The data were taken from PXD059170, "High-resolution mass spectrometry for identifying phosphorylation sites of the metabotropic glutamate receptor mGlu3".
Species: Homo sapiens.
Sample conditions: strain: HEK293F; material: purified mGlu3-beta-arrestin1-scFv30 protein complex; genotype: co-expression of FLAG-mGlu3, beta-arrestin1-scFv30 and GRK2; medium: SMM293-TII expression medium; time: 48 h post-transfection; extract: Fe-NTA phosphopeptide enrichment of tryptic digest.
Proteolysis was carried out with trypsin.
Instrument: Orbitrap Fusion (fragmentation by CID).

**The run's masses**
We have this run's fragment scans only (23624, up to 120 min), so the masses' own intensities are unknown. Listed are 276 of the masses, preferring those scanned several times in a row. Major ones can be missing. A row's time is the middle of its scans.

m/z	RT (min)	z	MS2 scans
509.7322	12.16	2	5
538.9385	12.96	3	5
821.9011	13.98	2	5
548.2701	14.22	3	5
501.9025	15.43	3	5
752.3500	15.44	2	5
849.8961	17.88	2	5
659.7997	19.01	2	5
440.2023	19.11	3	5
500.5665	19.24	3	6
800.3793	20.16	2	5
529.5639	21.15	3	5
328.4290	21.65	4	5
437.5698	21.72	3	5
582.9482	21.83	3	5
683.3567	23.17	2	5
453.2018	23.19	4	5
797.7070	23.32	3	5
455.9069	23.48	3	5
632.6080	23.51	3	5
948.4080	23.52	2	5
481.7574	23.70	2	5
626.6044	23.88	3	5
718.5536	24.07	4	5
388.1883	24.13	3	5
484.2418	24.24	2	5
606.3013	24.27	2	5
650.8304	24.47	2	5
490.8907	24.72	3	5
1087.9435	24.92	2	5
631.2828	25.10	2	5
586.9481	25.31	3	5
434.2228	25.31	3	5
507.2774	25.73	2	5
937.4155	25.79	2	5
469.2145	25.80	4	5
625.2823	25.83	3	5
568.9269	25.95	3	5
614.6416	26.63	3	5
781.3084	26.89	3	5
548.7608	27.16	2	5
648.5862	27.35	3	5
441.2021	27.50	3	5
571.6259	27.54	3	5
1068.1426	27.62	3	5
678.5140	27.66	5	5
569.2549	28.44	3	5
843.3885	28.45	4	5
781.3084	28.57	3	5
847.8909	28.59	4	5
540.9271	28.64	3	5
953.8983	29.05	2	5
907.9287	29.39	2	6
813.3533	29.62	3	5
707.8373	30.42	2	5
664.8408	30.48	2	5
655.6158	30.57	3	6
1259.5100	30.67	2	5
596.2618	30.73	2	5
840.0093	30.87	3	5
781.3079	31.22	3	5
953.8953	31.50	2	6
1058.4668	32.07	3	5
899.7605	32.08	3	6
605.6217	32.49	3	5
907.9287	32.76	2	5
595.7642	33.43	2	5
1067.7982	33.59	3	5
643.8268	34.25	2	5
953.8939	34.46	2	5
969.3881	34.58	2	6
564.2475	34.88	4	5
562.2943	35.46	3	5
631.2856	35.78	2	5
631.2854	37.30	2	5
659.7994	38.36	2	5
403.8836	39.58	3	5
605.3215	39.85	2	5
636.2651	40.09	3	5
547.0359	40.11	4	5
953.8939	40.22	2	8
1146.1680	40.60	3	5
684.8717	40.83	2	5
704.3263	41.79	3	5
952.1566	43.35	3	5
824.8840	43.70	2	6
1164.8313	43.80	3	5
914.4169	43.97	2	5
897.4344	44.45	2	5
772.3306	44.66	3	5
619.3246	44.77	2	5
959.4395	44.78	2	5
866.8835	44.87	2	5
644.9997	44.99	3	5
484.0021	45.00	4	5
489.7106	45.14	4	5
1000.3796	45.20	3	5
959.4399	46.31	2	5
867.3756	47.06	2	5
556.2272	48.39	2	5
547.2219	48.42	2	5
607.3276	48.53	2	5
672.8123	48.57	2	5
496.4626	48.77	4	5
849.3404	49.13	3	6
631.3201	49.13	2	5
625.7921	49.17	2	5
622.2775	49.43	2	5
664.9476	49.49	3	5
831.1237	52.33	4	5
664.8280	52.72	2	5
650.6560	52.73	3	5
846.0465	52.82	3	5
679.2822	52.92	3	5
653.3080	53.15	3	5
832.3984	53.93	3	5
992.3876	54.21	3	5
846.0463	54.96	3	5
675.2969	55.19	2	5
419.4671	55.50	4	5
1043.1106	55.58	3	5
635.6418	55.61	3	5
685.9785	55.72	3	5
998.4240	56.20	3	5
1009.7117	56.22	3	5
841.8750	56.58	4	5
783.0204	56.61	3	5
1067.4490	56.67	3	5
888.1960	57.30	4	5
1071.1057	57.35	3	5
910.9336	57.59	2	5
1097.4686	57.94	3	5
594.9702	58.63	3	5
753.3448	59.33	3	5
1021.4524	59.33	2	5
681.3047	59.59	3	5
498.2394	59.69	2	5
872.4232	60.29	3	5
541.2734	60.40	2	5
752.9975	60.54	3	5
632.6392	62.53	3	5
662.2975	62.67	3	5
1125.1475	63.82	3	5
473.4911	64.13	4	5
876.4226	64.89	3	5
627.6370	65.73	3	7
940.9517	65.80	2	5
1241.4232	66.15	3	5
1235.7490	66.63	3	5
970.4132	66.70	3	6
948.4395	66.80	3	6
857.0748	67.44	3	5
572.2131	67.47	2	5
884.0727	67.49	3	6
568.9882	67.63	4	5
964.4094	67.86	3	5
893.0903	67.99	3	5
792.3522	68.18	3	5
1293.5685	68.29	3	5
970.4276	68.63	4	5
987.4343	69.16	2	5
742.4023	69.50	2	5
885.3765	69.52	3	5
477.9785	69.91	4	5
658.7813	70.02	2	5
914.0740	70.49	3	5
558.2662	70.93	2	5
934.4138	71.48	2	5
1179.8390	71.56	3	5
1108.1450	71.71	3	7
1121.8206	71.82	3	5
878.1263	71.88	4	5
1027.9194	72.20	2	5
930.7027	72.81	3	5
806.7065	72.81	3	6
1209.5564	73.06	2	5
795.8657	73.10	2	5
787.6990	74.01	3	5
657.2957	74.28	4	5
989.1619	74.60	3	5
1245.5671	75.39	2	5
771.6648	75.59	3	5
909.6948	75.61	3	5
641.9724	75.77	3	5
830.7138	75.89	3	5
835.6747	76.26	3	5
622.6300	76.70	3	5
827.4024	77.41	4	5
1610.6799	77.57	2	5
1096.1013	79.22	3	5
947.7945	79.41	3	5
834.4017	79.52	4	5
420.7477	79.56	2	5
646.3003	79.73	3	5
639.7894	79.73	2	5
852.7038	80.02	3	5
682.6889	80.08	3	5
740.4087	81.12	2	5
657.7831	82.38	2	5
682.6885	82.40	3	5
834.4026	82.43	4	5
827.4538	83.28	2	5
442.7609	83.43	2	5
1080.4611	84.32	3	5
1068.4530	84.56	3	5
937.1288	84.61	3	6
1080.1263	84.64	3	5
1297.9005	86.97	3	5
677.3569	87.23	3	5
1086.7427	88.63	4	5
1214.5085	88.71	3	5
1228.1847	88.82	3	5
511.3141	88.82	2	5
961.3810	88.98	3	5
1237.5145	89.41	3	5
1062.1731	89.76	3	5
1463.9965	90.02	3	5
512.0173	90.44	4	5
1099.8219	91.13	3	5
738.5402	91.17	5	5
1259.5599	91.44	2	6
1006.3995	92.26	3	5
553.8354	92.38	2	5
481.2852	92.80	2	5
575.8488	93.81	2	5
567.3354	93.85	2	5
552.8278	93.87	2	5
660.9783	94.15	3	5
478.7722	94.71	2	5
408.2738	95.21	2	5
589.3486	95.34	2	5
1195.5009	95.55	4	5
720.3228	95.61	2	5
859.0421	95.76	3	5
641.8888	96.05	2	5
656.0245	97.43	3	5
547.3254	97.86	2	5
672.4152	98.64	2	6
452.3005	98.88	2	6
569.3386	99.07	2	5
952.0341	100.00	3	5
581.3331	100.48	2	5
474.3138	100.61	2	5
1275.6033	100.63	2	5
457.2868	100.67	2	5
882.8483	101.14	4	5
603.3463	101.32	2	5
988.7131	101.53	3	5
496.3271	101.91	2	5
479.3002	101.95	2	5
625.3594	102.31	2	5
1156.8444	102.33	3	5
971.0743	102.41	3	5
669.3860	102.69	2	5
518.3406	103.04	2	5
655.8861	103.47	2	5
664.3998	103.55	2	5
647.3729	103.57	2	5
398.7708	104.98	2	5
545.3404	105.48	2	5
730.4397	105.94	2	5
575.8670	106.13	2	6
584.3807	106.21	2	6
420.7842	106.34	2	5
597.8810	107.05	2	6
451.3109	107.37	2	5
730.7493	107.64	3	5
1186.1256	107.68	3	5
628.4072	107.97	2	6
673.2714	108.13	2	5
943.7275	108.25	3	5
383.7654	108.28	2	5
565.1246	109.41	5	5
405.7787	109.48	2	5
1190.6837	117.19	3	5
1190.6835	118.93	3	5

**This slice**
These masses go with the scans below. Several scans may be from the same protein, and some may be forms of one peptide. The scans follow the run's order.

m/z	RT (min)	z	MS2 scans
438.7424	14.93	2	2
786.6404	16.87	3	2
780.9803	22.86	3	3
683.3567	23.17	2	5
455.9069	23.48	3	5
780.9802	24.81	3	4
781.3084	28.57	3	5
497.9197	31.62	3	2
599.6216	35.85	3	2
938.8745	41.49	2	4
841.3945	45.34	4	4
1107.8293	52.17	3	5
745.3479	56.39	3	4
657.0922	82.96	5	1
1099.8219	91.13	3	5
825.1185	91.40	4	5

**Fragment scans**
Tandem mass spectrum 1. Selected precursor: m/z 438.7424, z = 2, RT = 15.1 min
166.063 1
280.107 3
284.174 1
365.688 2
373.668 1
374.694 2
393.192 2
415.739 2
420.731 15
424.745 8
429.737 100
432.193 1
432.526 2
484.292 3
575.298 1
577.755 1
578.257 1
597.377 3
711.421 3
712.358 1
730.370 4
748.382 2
What each peak is:
429.737 → p-H2O 2+
730.370 → b6
484.292 → y4
597.377 → y5
711.421 → y6
280.107 → b2
365.688 → b6 2+
393.192 → b3
575.298 → b5-H2O
166.063 → b1
284.174 → y2
712.358 → b6-H2O
Candidates:
- [Formyl]-HNLSLHK: 90%
Protein: Forkhead box protein P1 (FOXP1, Q9H334) (or a close relative)

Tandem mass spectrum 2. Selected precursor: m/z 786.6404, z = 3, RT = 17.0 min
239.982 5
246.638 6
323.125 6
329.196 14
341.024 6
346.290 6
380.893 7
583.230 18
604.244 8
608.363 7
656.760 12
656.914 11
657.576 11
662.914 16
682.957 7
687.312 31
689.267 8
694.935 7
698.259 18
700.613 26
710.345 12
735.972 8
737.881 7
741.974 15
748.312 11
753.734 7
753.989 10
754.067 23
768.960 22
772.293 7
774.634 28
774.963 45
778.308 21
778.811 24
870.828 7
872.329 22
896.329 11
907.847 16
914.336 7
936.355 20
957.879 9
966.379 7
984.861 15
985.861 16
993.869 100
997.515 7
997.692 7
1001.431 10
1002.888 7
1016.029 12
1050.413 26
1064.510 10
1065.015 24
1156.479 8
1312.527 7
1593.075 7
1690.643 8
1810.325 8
What each peak is:
993.869 → y18 2+
687.312 → y7-H3PO4
1050.413 → y19 2+
700.613 → y19 3+
778.811 → b14-H2O 2+ M+1
872.329 → y15 2+
778.308 → b14-H2O 2+
936.355 → y17 2+
698.259 → y6
583.230 → y5
907.847 → y16 2+
662.914 → y18 3+
984.861 → y18-H2O 2+
329.196 → y3
656.760 → b12-H2O 2+
896.329 → y8-H2O
1001.431 → y19-H3PO4 2+
753.989 → p-H3PO4 3+
1312.527 → b12-H2O
914.336 → y8
966.379 → b18-H3PO4 2+
Candidates:
- EELN[Deamidated]GAM[Oxidation]EHTNSNESDS[Phospho]SPGR: 90%
Protein: Forkhead box protein P1 (FOXP1, Q9H334)

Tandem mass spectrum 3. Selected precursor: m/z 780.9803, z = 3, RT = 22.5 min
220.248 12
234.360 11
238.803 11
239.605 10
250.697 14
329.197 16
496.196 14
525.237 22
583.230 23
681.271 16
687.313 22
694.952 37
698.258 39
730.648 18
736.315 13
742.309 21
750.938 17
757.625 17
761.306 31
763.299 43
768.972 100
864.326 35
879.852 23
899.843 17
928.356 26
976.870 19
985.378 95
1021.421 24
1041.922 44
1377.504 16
Relative to scan 2, the neutral mass is about 16.98 Da lighter. Shared peaks include scan 2's y3, y5 and y6. Moved by the same mass, divided by the ion's charge: scan 2's y18 2+ to 985.378, y19 2+ to 1041.922, y19 3+ to 694.952.
What each peak is:
985.378 → y18 2+
1041.922 → y19 2+
698.258 → y6
694.952 → y19 3+
864.326 → y15 2+
928.356 → y17 2+
879.852 → b16 2+
583.230 → y5
687.313 → y7-H3PO4
525.237 → b5-H2O
976.870 → y18-NH3 2+
899.843 → y16 2+
329.197 → y3
496.196 → y4
Candidates:
- EELNGAMEHTNSNESDSS[Phospho]PGR: 95%
Protein: Forkhead box protein P1 (FOXP1, Q9H334)

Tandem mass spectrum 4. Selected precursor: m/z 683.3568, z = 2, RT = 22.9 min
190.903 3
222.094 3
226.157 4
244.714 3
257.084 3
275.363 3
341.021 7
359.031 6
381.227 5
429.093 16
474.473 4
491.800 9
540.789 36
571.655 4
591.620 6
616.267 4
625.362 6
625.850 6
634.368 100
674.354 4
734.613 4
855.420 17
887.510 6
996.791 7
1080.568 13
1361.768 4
What each peak is:
634.368 → p-H3PO4 2+
540.789 → y9 2+
855.420 → y7
1080.568 → y9
491.800 → y9-H3PO4 2+
887.510 → b9-H3PO4
381.227 → y3
226.157 → internal PK
674.354 → p-H2O 2+
Candidates:
- DAVPKPPLS[Phospho]PHK: 90%
Protein: BEN domain-containing protein 5 (BEND5, Q7L4P6)

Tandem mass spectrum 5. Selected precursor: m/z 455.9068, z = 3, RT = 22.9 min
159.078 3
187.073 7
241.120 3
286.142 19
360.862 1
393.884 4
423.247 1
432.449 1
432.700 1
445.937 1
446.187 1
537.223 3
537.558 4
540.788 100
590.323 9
What each peak is:
540.788 → y9 2+
286.142 → b3
590.323 → y10 2+
187.073 → b2
159.078 → a2
423.247 → p-H3PO4 3+
Candidates:
- DAVPKPPLS[Phospho]PHK: 60%
- anything else: 40%
Protein: BEN domain-containing protein 5 (BEND5, Q7L4P6), if the peptide is right

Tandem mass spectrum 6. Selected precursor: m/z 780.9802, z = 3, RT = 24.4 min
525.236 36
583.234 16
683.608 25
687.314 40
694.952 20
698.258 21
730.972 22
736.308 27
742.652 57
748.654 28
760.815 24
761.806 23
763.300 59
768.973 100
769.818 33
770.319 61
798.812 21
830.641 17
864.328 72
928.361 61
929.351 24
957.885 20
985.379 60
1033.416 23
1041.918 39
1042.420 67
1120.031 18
Same precursor as scan 3, but 2 min later. Recurring here: that scan's y5, y6, y15 2+, y17 2+, y18 2+, y19 2+ and y19 3+.
What each peak is:
864.328 → y15 2+
1042.420 → y19 2+ M+1
928.361 → y17 2+
770.319 → b14-NH3 2+
985.379 → y18 2+
687.314 → y7-H3PO4
1041.918 → y19 2+
525.236 → b5-H2O
769.818 → b14-H2O 2+
1033.416 → y19-NH3 2+
798.812 → y14 2+
698.258 → y6
694.952 → y19 3+
957.885 → b18-H3PO4 2+
583.234 → y5
Candidates:
- EELNGAMEHTNSNESDSS[Phospho]PGR: 70%
- EELNGAMEHTNSNESDS[Phospho]SPGR: 20%
These differ only in where the modification sits.
Protein: Forkhead box protein P1 (FOXP1, Q9H334)

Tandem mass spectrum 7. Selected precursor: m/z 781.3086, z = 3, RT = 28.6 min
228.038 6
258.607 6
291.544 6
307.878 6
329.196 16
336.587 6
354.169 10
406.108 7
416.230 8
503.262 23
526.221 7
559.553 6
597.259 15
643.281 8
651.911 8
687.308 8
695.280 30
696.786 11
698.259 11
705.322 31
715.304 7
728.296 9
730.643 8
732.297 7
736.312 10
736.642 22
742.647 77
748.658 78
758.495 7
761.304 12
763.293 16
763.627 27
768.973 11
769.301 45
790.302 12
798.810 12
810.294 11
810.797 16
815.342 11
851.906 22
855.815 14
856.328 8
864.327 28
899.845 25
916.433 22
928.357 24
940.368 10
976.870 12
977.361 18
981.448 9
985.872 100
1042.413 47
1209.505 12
Against scan 3, the neutral mass is about 0.98 Da heavier. Recurring here: that scan's y3, y15 2+, y16 2+ and y17 2+. Moved by the same mass, divided by the ion's charge: scan 3's y18 2+ to 985.872, y19 2+ to 1042.413, y19 3+ to 695.280.
What each peak is:
985.872 → y18 2+
1042.413 → y19 2+
705.322 → y7
695.280 → y19 3+
864.327 → y15 2+
899.845 → y16 2+
928.357 → y17 2+
503.262 → y5
977.361 → y18-NH3 2+
329.196 → y3
810.797 → b14-H2O 2+ M+1
597.259 → b6-H2O
855.815 → y15-NH3 2+
976.870 → y18-H2O 2+
1209.505 → b11-H3PO4
798.810 → y14 2+
815.342 → y15-H3PO4 2+
810.294 → b14-H2O 2+
354.169 → b3-H2O
728.296 → b7-H2O
416.230 → y4
687.308 → y7-H2O
526.221 → b5-H2O
Candidates:
- EELN[Deamidated]GAMEHT[Phospho]NSNESDSSPGR: 90%
Protein: Forkhead box protein P1 (FOXP1, Q9H334)

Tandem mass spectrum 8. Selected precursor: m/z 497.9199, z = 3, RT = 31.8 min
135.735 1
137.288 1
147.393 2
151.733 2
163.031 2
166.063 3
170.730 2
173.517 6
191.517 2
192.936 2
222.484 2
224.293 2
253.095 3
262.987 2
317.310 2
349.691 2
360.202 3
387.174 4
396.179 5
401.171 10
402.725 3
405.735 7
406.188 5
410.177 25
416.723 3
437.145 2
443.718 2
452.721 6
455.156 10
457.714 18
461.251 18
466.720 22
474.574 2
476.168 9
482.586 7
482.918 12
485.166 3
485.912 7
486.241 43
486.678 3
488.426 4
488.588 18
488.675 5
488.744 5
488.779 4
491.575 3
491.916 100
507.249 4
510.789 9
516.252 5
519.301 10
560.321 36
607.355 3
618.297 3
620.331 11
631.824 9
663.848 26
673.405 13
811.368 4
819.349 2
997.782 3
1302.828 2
What each peak is:
491.916 → p-H2O 3+
560.321 → y5
663.848 → y12 2+
410.177 → b7 2+
466.720 → b8 2+
457.714 → b8-H2O 2+
461.251 → y4
673.405 → y6
620.331 → y11 2+
401.171 → b7-H2O 2+
519.301 → y9 2+
455.156 → b4
510.789 → y9-NH3 2+
405.735 → y7 2+
516.252 → b9 2+
507.249 → b9-H2O 2+
360.202 → y3
253.095 → b2
166.063 → b1
819.349 → b7
437.145 → b4-H2O
Candidates:
- [Formyl]-HSSDINHLVTQGR: 75%
- anything else: 25%
Protein: Formin-binding protein 1-like (FNBP1L, Q5T0N5), if the peptide is right

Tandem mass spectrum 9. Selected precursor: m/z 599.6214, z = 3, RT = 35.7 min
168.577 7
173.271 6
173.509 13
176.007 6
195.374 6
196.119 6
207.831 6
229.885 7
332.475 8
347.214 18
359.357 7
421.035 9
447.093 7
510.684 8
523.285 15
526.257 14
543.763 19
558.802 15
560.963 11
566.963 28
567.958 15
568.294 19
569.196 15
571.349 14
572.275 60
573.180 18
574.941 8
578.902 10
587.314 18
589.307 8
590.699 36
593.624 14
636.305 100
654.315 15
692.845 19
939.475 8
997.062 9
What each peak is:
636.305 → y12 2+
572.275 → y10 2+
566.963 → p-H3PO4 3+
692.845 → y13 2+
543.763 → y9 2+
347.214 → y6 2+
587.314 → y12-H3PO4 2+
523.285 → y10-H3PO4 2+
654.315 → b7
558.802 → y11-H3PO4 2+
526.257 → b5
Candidates:
- GPEELGAGPES[Phospho]PPRAPR: 90%
Protein: BEN domain-containing protein 5 (BEND5, Q7L4P6)

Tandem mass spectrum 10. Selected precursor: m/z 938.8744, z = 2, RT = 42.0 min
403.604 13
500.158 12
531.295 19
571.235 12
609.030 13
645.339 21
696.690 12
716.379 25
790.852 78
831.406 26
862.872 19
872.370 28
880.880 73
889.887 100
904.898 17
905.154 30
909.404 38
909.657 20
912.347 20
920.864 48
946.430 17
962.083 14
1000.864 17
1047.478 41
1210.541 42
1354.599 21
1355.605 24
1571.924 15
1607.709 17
What each peak is:
889.887 → p-H3PO4 2+
790.852 → y14 2+
1210.541 → y10
1047.478 → y9
831.406 → y7
716.379 → y6
1355.605 → y12 M+1
1354.599 → y12
645.339 → y5
531.295 → y4
946.430 → y8
Candidates:
- ES[Phospho]PEGSYTDDANQEVR: 99%
Protein: Formin-binding protein 1-like (FNBP1L, Q5T0N5)

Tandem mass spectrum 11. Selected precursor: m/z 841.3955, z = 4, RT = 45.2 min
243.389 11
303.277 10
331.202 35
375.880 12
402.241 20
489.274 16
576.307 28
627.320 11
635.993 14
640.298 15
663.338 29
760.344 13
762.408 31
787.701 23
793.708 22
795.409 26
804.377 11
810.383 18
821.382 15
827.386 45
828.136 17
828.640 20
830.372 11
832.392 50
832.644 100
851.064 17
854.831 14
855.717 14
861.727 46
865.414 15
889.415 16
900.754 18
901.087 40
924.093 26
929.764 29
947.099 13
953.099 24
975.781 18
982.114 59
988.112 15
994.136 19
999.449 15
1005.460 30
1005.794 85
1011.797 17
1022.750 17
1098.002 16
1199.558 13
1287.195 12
What each peak is:
901.087 → b26 3+ M+1
331.202 → y3
762.408 → y8
929.764 → b27 3+
663.338 → y7
576.307 → y6
402.241 → y4
900.754 → b26 3+
1098.002 → b21 2+
489.274 → y5
865.414 → y9
Candidates:
- EVTSAHTAEETTGNNHSSLDLTTTCVSSSAPSK: 90%
Protein: Forkhead box protein P1 (FOXP1, Q9H334)

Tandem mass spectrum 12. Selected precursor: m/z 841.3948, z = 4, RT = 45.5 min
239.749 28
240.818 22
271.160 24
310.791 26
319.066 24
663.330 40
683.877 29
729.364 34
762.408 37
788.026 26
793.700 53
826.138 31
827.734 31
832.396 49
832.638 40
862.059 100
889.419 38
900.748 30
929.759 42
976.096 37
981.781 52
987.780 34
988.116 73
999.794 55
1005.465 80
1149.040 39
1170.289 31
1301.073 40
Same neutral mass and time as scan 11, whose b26 3+, b27 3+, y7 and y8 recur. So it is probably the same peptide, though this scan can't settle it alone.
What each peak is: nothing assigned
Candidates: unidentified

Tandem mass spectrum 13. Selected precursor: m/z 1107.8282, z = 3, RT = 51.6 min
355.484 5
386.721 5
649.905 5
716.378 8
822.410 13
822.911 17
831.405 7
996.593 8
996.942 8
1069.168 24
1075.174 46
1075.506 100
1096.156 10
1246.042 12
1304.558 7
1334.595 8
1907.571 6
What each peak is:
1075.506 → p-H3PO4 3+ M+1
1075.174 → p-H3PO4 3+
822.911 → b15-H3PO4 2+ M+1
822.410 → b15-H3PO4 2+
1246.042 → b22 2+
716.378 → y6
1334.595 → y23 2+
831.405 → y7
Candidates:
- HSSDINHLVTQGRES[Phospho]PEGSYTDDANQEVR: 40%
- anything else: 60%
Protein: Formin-binding protein 1-like (FNBP1L, Q5T0N5), if the peptide is right

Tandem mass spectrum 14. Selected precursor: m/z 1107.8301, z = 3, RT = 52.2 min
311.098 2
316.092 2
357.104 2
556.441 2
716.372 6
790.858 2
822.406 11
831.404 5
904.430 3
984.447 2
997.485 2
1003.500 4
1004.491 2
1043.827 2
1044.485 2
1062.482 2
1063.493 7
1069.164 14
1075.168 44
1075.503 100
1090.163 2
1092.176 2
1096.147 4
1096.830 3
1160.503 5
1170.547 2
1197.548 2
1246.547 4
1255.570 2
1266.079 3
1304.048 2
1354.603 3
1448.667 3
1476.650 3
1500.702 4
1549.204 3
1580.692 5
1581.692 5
Compared with scan 10, this peptide measures about 1444.73 Da heavier. Shared peaks include scan 10's y6, y7, y12 and y14 2+.
What each peak is:
1075.503 → p-H3PO4 3+ M+1
1075.168 → p-H3PO4 3+
822.406 → b15-H3PO4 2+
716.372 → y6
1160.503 → y21-H3PO4 2+
1581.692 → y14 M+1
831.404 → y7
1580.692 → y14
1003.500 → b9
1549.204 → y27 2+
1354.603 → y12
904.430 → b8
1266.079 → y22 2+
984.447 → b17 2+
790.858 → y14 2+
Candidates:
- HSSDINHLVTQGRES[Phospho]PEGSYTDDANQEVR: 75%
- HSSDINHLVT[Phospho]QGRESPEGSYTDDANQEVR: 10%
These differ only in where the modification sits.
Protein: Formin-binding protein 1-like (FNBP1L, Q5T0N5)

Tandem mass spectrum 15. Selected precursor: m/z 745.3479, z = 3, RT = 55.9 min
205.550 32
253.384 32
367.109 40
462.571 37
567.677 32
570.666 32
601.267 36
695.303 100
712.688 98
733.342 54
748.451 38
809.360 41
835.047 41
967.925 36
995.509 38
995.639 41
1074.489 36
What each peak is:
695.303 → y13 2+
712.688 → p-H3PO4 3+
809.360 → y15 2+
601.267 → y11 2+
967.925 → y18 2+
Candidates:
- VSITSEVESTSNS[Phospho]PSSSSLQK: 15%
- VSITSEVESTSNSPS[Phospho]SSSLQK: 10%
- VSITSEVESTSNSPSSS[Phospho]SLQK: 10%
- VSITSEVESTSNSPSSSS[Phospho]LQK: 5%
- anything else: 60%
These differ only in where the modification sits.
Protein: Copper-transporting ATPase 1 (ATP7A, Q04656), if the peptide is right

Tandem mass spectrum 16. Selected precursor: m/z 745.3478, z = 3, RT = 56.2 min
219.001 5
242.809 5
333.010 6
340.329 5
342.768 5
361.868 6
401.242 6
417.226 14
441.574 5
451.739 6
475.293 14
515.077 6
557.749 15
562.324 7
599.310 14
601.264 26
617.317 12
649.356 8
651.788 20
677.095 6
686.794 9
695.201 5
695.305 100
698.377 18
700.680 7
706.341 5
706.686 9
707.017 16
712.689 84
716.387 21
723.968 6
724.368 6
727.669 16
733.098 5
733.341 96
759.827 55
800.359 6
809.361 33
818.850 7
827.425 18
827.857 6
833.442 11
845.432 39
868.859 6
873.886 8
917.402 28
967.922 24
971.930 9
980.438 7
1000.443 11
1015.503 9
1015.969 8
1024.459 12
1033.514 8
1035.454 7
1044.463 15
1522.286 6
What each peak is:
695.305 → y13 2+
712.689 → p-H3PO4 3+
759.827 → y14 2+
845.432 → b8
809.361 → y15 2+
917.402 → y17 2+
601.264 → y11 2+
967.922 → y18 2+
716.387 → b7
651.788 → y12 2+
698.377 → b7-H2O
827.425 → b8-H2O
557.749 → y10 2+
475.293 → y4
417.226 → y8 2+
599.310 → b6-H2O
1024.459 → y19 2+
617.317 → b6
1000.443 → y9
833.442 → y8
686.794 → y13-NH3 2+
1015.503 → b10-H2O
1033.514 → b10
649.356 → y6
873.886 → y16 2+
562.324 → y5
800.359 → y15-H2O 2+
401.242 → b4
451.739 → y9-H3PO4 2+
Candidates:
- VSITSEVESTSNS[Phospho]PSSSSLQK: 98%
Protein: Copper-transporting ATPase 1 (ATP7A, Q04656)

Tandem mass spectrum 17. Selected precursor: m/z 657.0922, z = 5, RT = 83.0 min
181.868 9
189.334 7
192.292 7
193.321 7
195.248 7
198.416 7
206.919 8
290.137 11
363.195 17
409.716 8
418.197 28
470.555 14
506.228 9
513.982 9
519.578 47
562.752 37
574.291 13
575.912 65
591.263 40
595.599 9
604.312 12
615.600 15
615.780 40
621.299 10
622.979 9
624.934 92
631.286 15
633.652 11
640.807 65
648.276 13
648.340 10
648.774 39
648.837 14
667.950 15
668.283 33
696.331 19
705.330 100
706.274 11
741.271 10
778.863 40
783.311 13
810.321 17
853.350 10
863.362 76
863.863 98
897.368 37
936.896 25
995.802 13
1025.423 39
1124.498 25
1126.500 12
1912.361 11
What each peak is:
705.330 → y13 2+
863.863 → b15 2+ M+1
624.934 → b16 3+
863.362 → b15 2+
640.807 → y12 2+
575.912 → b15 3+
519.578 → y14 3+
778.863 → y14 2+
668.283 → b17 3+ M+1
936.896 → b16 2+
363.195 → y7 2+
667.950 → b17 3+
470.555 → y13 3+
574.291 → y11-H2O 2+
Candidates:
- GPPQQHGHHNEFDDEFEDDDPLPAIGHCK: 60%
- anything else: 40%
Protein: Formin-binding protein 1-like (FNBP1L, Q5T0N5), if the peptide is right

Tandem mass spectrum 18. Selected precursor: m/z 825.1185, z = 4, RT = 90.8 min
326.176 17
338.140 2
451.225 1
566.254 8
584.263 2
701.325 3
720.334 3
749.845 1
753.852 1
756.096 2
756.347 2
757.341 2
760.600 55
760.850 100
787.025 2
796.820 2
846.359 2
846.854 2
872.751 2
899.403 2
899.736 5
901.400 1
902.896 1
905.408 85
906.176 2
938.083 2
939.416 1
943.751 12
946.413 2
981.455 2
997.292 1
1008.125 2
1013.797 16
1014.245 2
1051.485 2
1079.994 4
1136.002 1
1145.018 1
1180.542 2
What each peak is:
760.850 → y27 4+ M+1
905.408 → y24 3+
760.600 → y27 4+
326.176 → internal PLD
1013.797 → y27 3+
943.751 → y25 3+
566.254 → b5-H2O
1079.994 → y19 2+
720.334 → y19 3+
701.325 → y18 3+
846.854 → y14 2+ M+1
1051.485 → y18 2+
846.359 → y14 2+
946.413 → y16 2+
787.025 → y21 3+
338.140 → b3-H2O
584.263 → b5
796.820 → y13 2+
902.896 → y15 2+
451.225 → b4-H2O
901.400 → y7
1136.002 → y20-NH3 2+
Candidates:
- EEPLDPEEAEGPLSLVTTANHS[Phospho]PDFDHDR: 65%
- EEPLDPEEAEGPLSLVT[Phospho]TANHSPDFDHDR: 15%
- EEPLDPEEAEGPLSLVTT[Phospho]ANHSPDFDHDR: 10%
These differ only in where the modification sits.
Protein: Forkhead box protein P1 (FOXP1, Q9H334)

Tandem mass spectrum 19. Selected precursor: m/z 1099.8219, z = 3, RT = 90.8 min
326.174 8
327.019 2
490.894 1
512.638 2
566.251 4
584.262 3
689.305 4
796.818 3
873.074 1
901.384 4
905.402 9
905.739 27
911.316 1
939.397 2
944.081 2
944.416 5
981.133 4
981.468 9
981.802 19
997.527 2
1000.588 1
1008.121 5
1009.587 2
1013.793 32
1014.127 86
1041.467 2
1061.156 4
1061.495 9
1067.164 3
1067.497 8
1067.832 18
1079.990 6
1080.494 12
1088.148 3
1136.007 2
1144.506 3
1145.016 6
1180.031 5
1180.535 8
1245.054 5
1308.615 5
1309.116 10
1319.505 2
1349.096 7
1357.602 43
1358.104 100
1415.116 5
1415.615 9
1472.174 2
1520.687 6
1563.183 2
What each peak is:
1358.104 → y24 2+ M+1
1014.127 → y27 3+ M+1
1357.602 → y24 2+
1013.793 → y27 3+
1067.832 → p-H3PO4 3+ M+2
1080.494 → y19 2+ M+1
1309.116 → y24-H3PO4 2+ M+1
1415.615 → y25 2+ M+1
1180.535 → y21 2+ M+1
1067.497 → p-H3PO4 3+ M+1
1349.096 → y24-NH3 2+
1145.016 → y20 2+ M+1
1079.990 → y19 2+
1180.031 → y21 2+
1308.615 → y24-H3PO4 2+
1415.116 → y25 2+
566.251 → b5-H2O
689.305 → y5
901.384 → y7
1067.164 → p-H3PO4 3+
796.818 → y13 2+
584.262 → b5
1144.506 → y20 2+
1136.007 → y20-NH3 2+
1319.505 → y10
939.397 → b8
Candidates:
- EEPLDPEEAEGPLSLVTTANHS[Phospho]PDFDHDR: 85%
- anything else: 15%
Protein: Forkhead box protein P1 (FOXP1, Q9H334)

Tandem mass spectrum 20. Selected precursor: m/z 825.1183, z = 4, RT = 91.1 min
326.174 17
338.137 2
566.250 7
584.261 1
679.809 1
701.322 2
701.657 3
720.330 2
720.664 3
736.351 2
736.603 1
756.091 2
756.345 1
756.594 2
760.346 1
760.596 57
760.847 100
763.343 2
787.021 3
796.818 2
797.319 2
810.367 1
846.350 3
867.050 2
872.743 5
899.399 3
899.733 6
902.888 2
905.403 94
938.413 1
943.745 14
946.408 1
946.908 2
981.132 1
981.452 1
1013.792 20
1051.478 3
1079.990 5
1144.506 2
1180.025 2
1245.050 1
Same neutral mass as scan 19, at another charge and at about the same time. Shared peaks include scan 19's b5, y13 2+, y19 2+, y20 2+, y21 2+ and y27 3+.
What each peak is:
760.847 → y27 4+ M+1
905.403 → y24 3+
760.596 → y27 4+
1013.792 → y27 3+
326.174 → internal PLD
943.745 → y25 3+
566.250 → b5-H2O
1079.990 → y19 2+
720.664 → y19 3+ M+1
1051.478 → y18 2+
701.657 → y18 3+ M+1
787.021 → y21 3+
846.350 → y14 2+
797.319 → y13 2+ M+1
1144.506 → y20 2+
720.330 → y19 3+
701.322 → y18 3+
796.818 → y13 2+
338.137 → b3-H2O
763.343 → y20 3+
946.908 → y16 2+ M+1
1180.025 → y21 2+
902.888 → y15 2+
584.261 → b5
946.408 → y16 2+
Candidates:
- EEPLDPEEAEGPLSLVTTANHS[Phospho]PDFDHDR: 65%
- EEPLDPEEAEGPLSLVT[Phospho]TANHSPDFDHDR: 15%
- EEPLDPEEAEGPLSLVTT[Phospho]ANHSPDFDHDR: 10%
These differ only in where the modification sits.
Protein: Forkhead box protein P1 (FOXP1, Q9H334)

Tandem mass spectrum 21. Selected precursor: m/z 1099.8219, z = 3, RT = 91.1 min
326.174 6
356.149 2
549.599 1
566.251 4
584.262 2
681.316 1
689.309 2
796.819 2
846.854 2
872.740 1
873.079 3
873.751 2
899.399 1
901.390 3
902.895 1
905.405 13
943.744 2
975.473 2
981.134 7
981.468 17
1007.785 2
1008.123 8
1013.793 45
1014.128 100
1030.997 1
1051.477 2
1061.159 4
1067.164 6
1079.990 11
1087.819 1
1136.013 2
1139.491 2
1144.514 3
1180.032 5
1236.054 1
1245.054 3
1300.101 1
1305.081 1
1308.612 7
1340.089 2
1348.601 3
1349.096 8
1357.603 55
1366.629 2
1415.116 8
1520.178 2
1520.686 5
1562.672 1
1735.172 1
The same precursor as scan 19 and at about the same time. Recurring here: scan 19's y7, y13 2+, y19 2+, y20 2+, y21 2+, y24 2+, y25 2+ and y27 3+.
What each peak is:
1014.128 → y27 3+ M+1
1357.603 → y24 2+
1013.793 → y27 3+
1079.990 → y19 2+
1415.116 → y25 2+
1349.096 → y24-NH3 2+
1308.612 → y24-H3PO4 2+
326.174 → internal PLD
1067.164 → p-H3PO4 3+
1180.032 → y21 2+
1520.686 → y27 2+ M+1
566.251 → b5-H2O
1144.514 → y20 2+
1348.601 → y24-H2O 2+
901.390 → y7
796.819 → y13 2+
1051.477 → y18 2+
1520.178 → y27 2+
584.262 → b5
356.149 → b3
689.309 → y5
1139.491 → b10
902.895 → y15 2+
1030.997 → y19-H3PO4 2+
1305.081 → b24 2+
681.316 → b6
Candidates:
- EEPLDPEEAEGPLSLVTTANHS[Phospho]PDFDHDR: 75%
- EEPLDPEEAEGPLSLVT[Phospho]TANHSPDFDHDR: 10%
- EEPLDPEEAEGPLSLVTT[Phospho]ANHSPDFDHDR: 5%
These differ only in where the modification sits.
Protein: Forkhead box protein P1 (FOXP1, Q9H334)

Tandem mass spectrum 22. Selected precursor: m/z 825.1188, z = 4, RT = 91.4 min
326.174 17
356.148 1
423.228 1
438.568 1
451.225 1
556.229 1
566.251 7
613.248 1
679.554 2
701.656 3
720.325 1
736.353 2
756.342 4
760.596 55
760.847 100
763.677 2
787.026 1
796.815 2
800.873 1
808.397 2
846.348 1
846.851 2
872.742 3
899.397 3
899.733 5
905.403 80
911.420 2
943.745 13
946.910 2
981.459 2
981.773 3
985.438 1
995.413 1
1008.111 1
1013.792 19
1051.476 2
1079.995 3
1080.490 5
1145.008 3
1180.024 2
The same neutral mass as scan 19, in a different charge state. Recurring here: scan 19's y13 2+, y19 2+, y21 2+ and y27 3+.
What each peak is:
760.847 → y27 4+ M+1
905.403 → y24 3+
760.596 → y27 4+
1013.792 → y27 3+
326.174 → internal PLD
943.745 → y25 3+
566.251 → b5-H2O
1080.490 → y19 2+ M+1
1079.995 → y19 2+
1051.476 → y18 2+
796.815 → y13 2+
846.851 → y14 2+ M+1
1180.024 → y21 2+
720.325 → y19 3+
787.026 → y21 3+
846.348 → y14 2+
356.148 → b3
556.229 → internal PEEAE
423.228 → internal PLDP
451.225 → b4-H2O
613.248 → internal PEEAEG
Candidates:
- EEPLDPEEAEGPLSLVTTANHS[Phospho]PDFDHDR: 65%
- EEPLDPEEAEGPLSLVT[Phospho]TANHSPDFDHDR: 15%
- EEPLDPEEAEGPLSLVTT[Phospho]ANHSPDFDHDR: 10%
These differ only in where the modification sits.
Protein: Forkhead box protein P1 (FOXP1, Q9H334)

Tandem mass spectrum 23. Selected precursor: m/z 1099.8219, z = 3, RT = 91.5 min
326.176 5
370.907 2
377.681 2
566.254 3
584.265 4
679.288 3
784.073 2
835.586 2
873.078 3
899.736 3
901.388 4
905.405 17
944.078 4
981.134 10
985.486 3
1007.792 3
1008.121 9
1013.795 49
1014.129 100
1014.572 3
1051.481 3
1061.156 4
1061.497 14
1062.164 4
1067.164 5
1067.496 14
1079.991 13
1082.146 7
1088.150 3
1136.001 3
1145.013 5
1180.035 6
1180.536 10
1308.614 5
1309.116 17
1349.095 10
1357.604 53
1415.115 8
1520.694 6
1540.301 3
What each peak is:
1014.129 → y27 3+ M+1
1357.604 → y24 2+
1013.795 → y27 3+
1067.496 → p-H3PO4 3+ M+1
1079.991 → y19 2+
1349.095 → y24-NH3 2+
1180.536 → y21 2+ M+1
1415.115 → y25 2+
1180.035 → y21 2+
326.176 → internal PLD
1308.614 → y24-H3PO4 2+
1067.164 → p-H3PO4 3+
901.388 → y7
584.265 → b5
1136.001 → y20-NH3 2+
1051.481 → y18 2+
566.254 → b5-H2O
Candidates:
- EEPLDPEEAEGPLSLVTTANHS[Phospho]PDFDHDR: 45%
- EEPLDPEEAEGPLS[Phospho]LVTTANHSPDFDHDR: 5%
- anything else: 50%
These differ only in where the modification sits.
Protein: Forkhead box protein P1 (FOXP1, Q9H334), if the peptide is right

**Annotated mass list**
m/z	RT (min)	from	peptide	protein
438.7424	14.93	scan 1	[Formyl]-HNLSLHK	FOXP1 (or a close relative)
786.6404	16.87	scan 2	EELN[Deamidated]GAM[Oxidation]EHTNSNESDS[Phospho]SPGR	FOXP1
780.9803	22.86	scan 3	EELNGAMEHTNSNESDSS[Phospho]PGR	FOXP1
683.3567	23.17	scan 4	DAVPKPPLS[Phospho]PHK	BEND5
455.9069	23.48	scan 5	DAVPKPPLS[Phospho]PHK (uncertain)	BEND5, if the peptide is right
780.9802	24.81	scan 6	EELNGAMEHTNSNESDSS[Phospho]PGR (site uncertain)	FOXP1
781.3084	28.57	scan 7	EELN[Deamidated]GAMEHT[Phospho]NSNESDSSPGR	FOXP1
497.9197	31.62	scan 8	[Formyl]-HSSDINHLVTQGR (uncertain)	FNBP1L, if the peptide is right
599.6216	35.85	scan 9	GPEELGAGPES[Phospho]PPRAPR	BEND5
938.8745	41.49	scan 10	ES[Phospho]PEGSYTDDANQEVR	FNBP1L
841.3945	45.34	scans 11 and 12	EVTSAHTAEETTGNNHSSLDLTTTCVSSSAPSK	FOXP1
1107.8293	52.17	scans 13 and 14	HSSDINHLVTQGRES[Phospho]PEGSYTDDANQEVR (site uncertain)	FNBP1L
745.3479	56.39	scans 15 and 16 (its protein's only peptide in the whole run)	VSITSEVESTSNS[Phospho]PSSSSLQK	ATP7A (rests on one peptide)
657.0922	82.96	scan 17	GPPQQHGHHNEFDDEFEDDDPLPAIGHCK (uncertain)	FNBP1L, if the peptide is right
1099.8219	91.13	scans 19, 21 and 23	EEPLDPEEAEGPLSLVTTANHS[Phospho]PDFDHDR	FOXP1
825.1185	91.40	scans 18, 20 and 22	EEPLDPEEAEGPLSLVTTANHS[Phospho]PDFDHDR (site uncertain)	FOXP1

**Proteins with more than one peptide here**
- Scans 1, 2, 3, 6, 7, 11, 18, 19, 20, 21 and 22: 4 peptides of Forkhead box protein P1 (FOXP1, Q9H334). These scans cover residues 234-266, 515-521, 604-624 and 637-665 of its 677 residues. 1 of the peptides could also come from a close relative. Scan 23 may belong here too.
- Scans 4 and 9: 2 peptides of BEN domain-containing protein 5 (BEND5, Q7L4P6). These scans cover residues 43-59 and 353-364 of its 421 residues. Scan 5 may belong here too.
- Scans 10 and 14: 2 peptides of Formin-binding protein 1-like (FNBP1L, Q5T0N5). These scans cover residues 487-515 of its 605 residues. Scans 8, 13 and 17 may belong here too.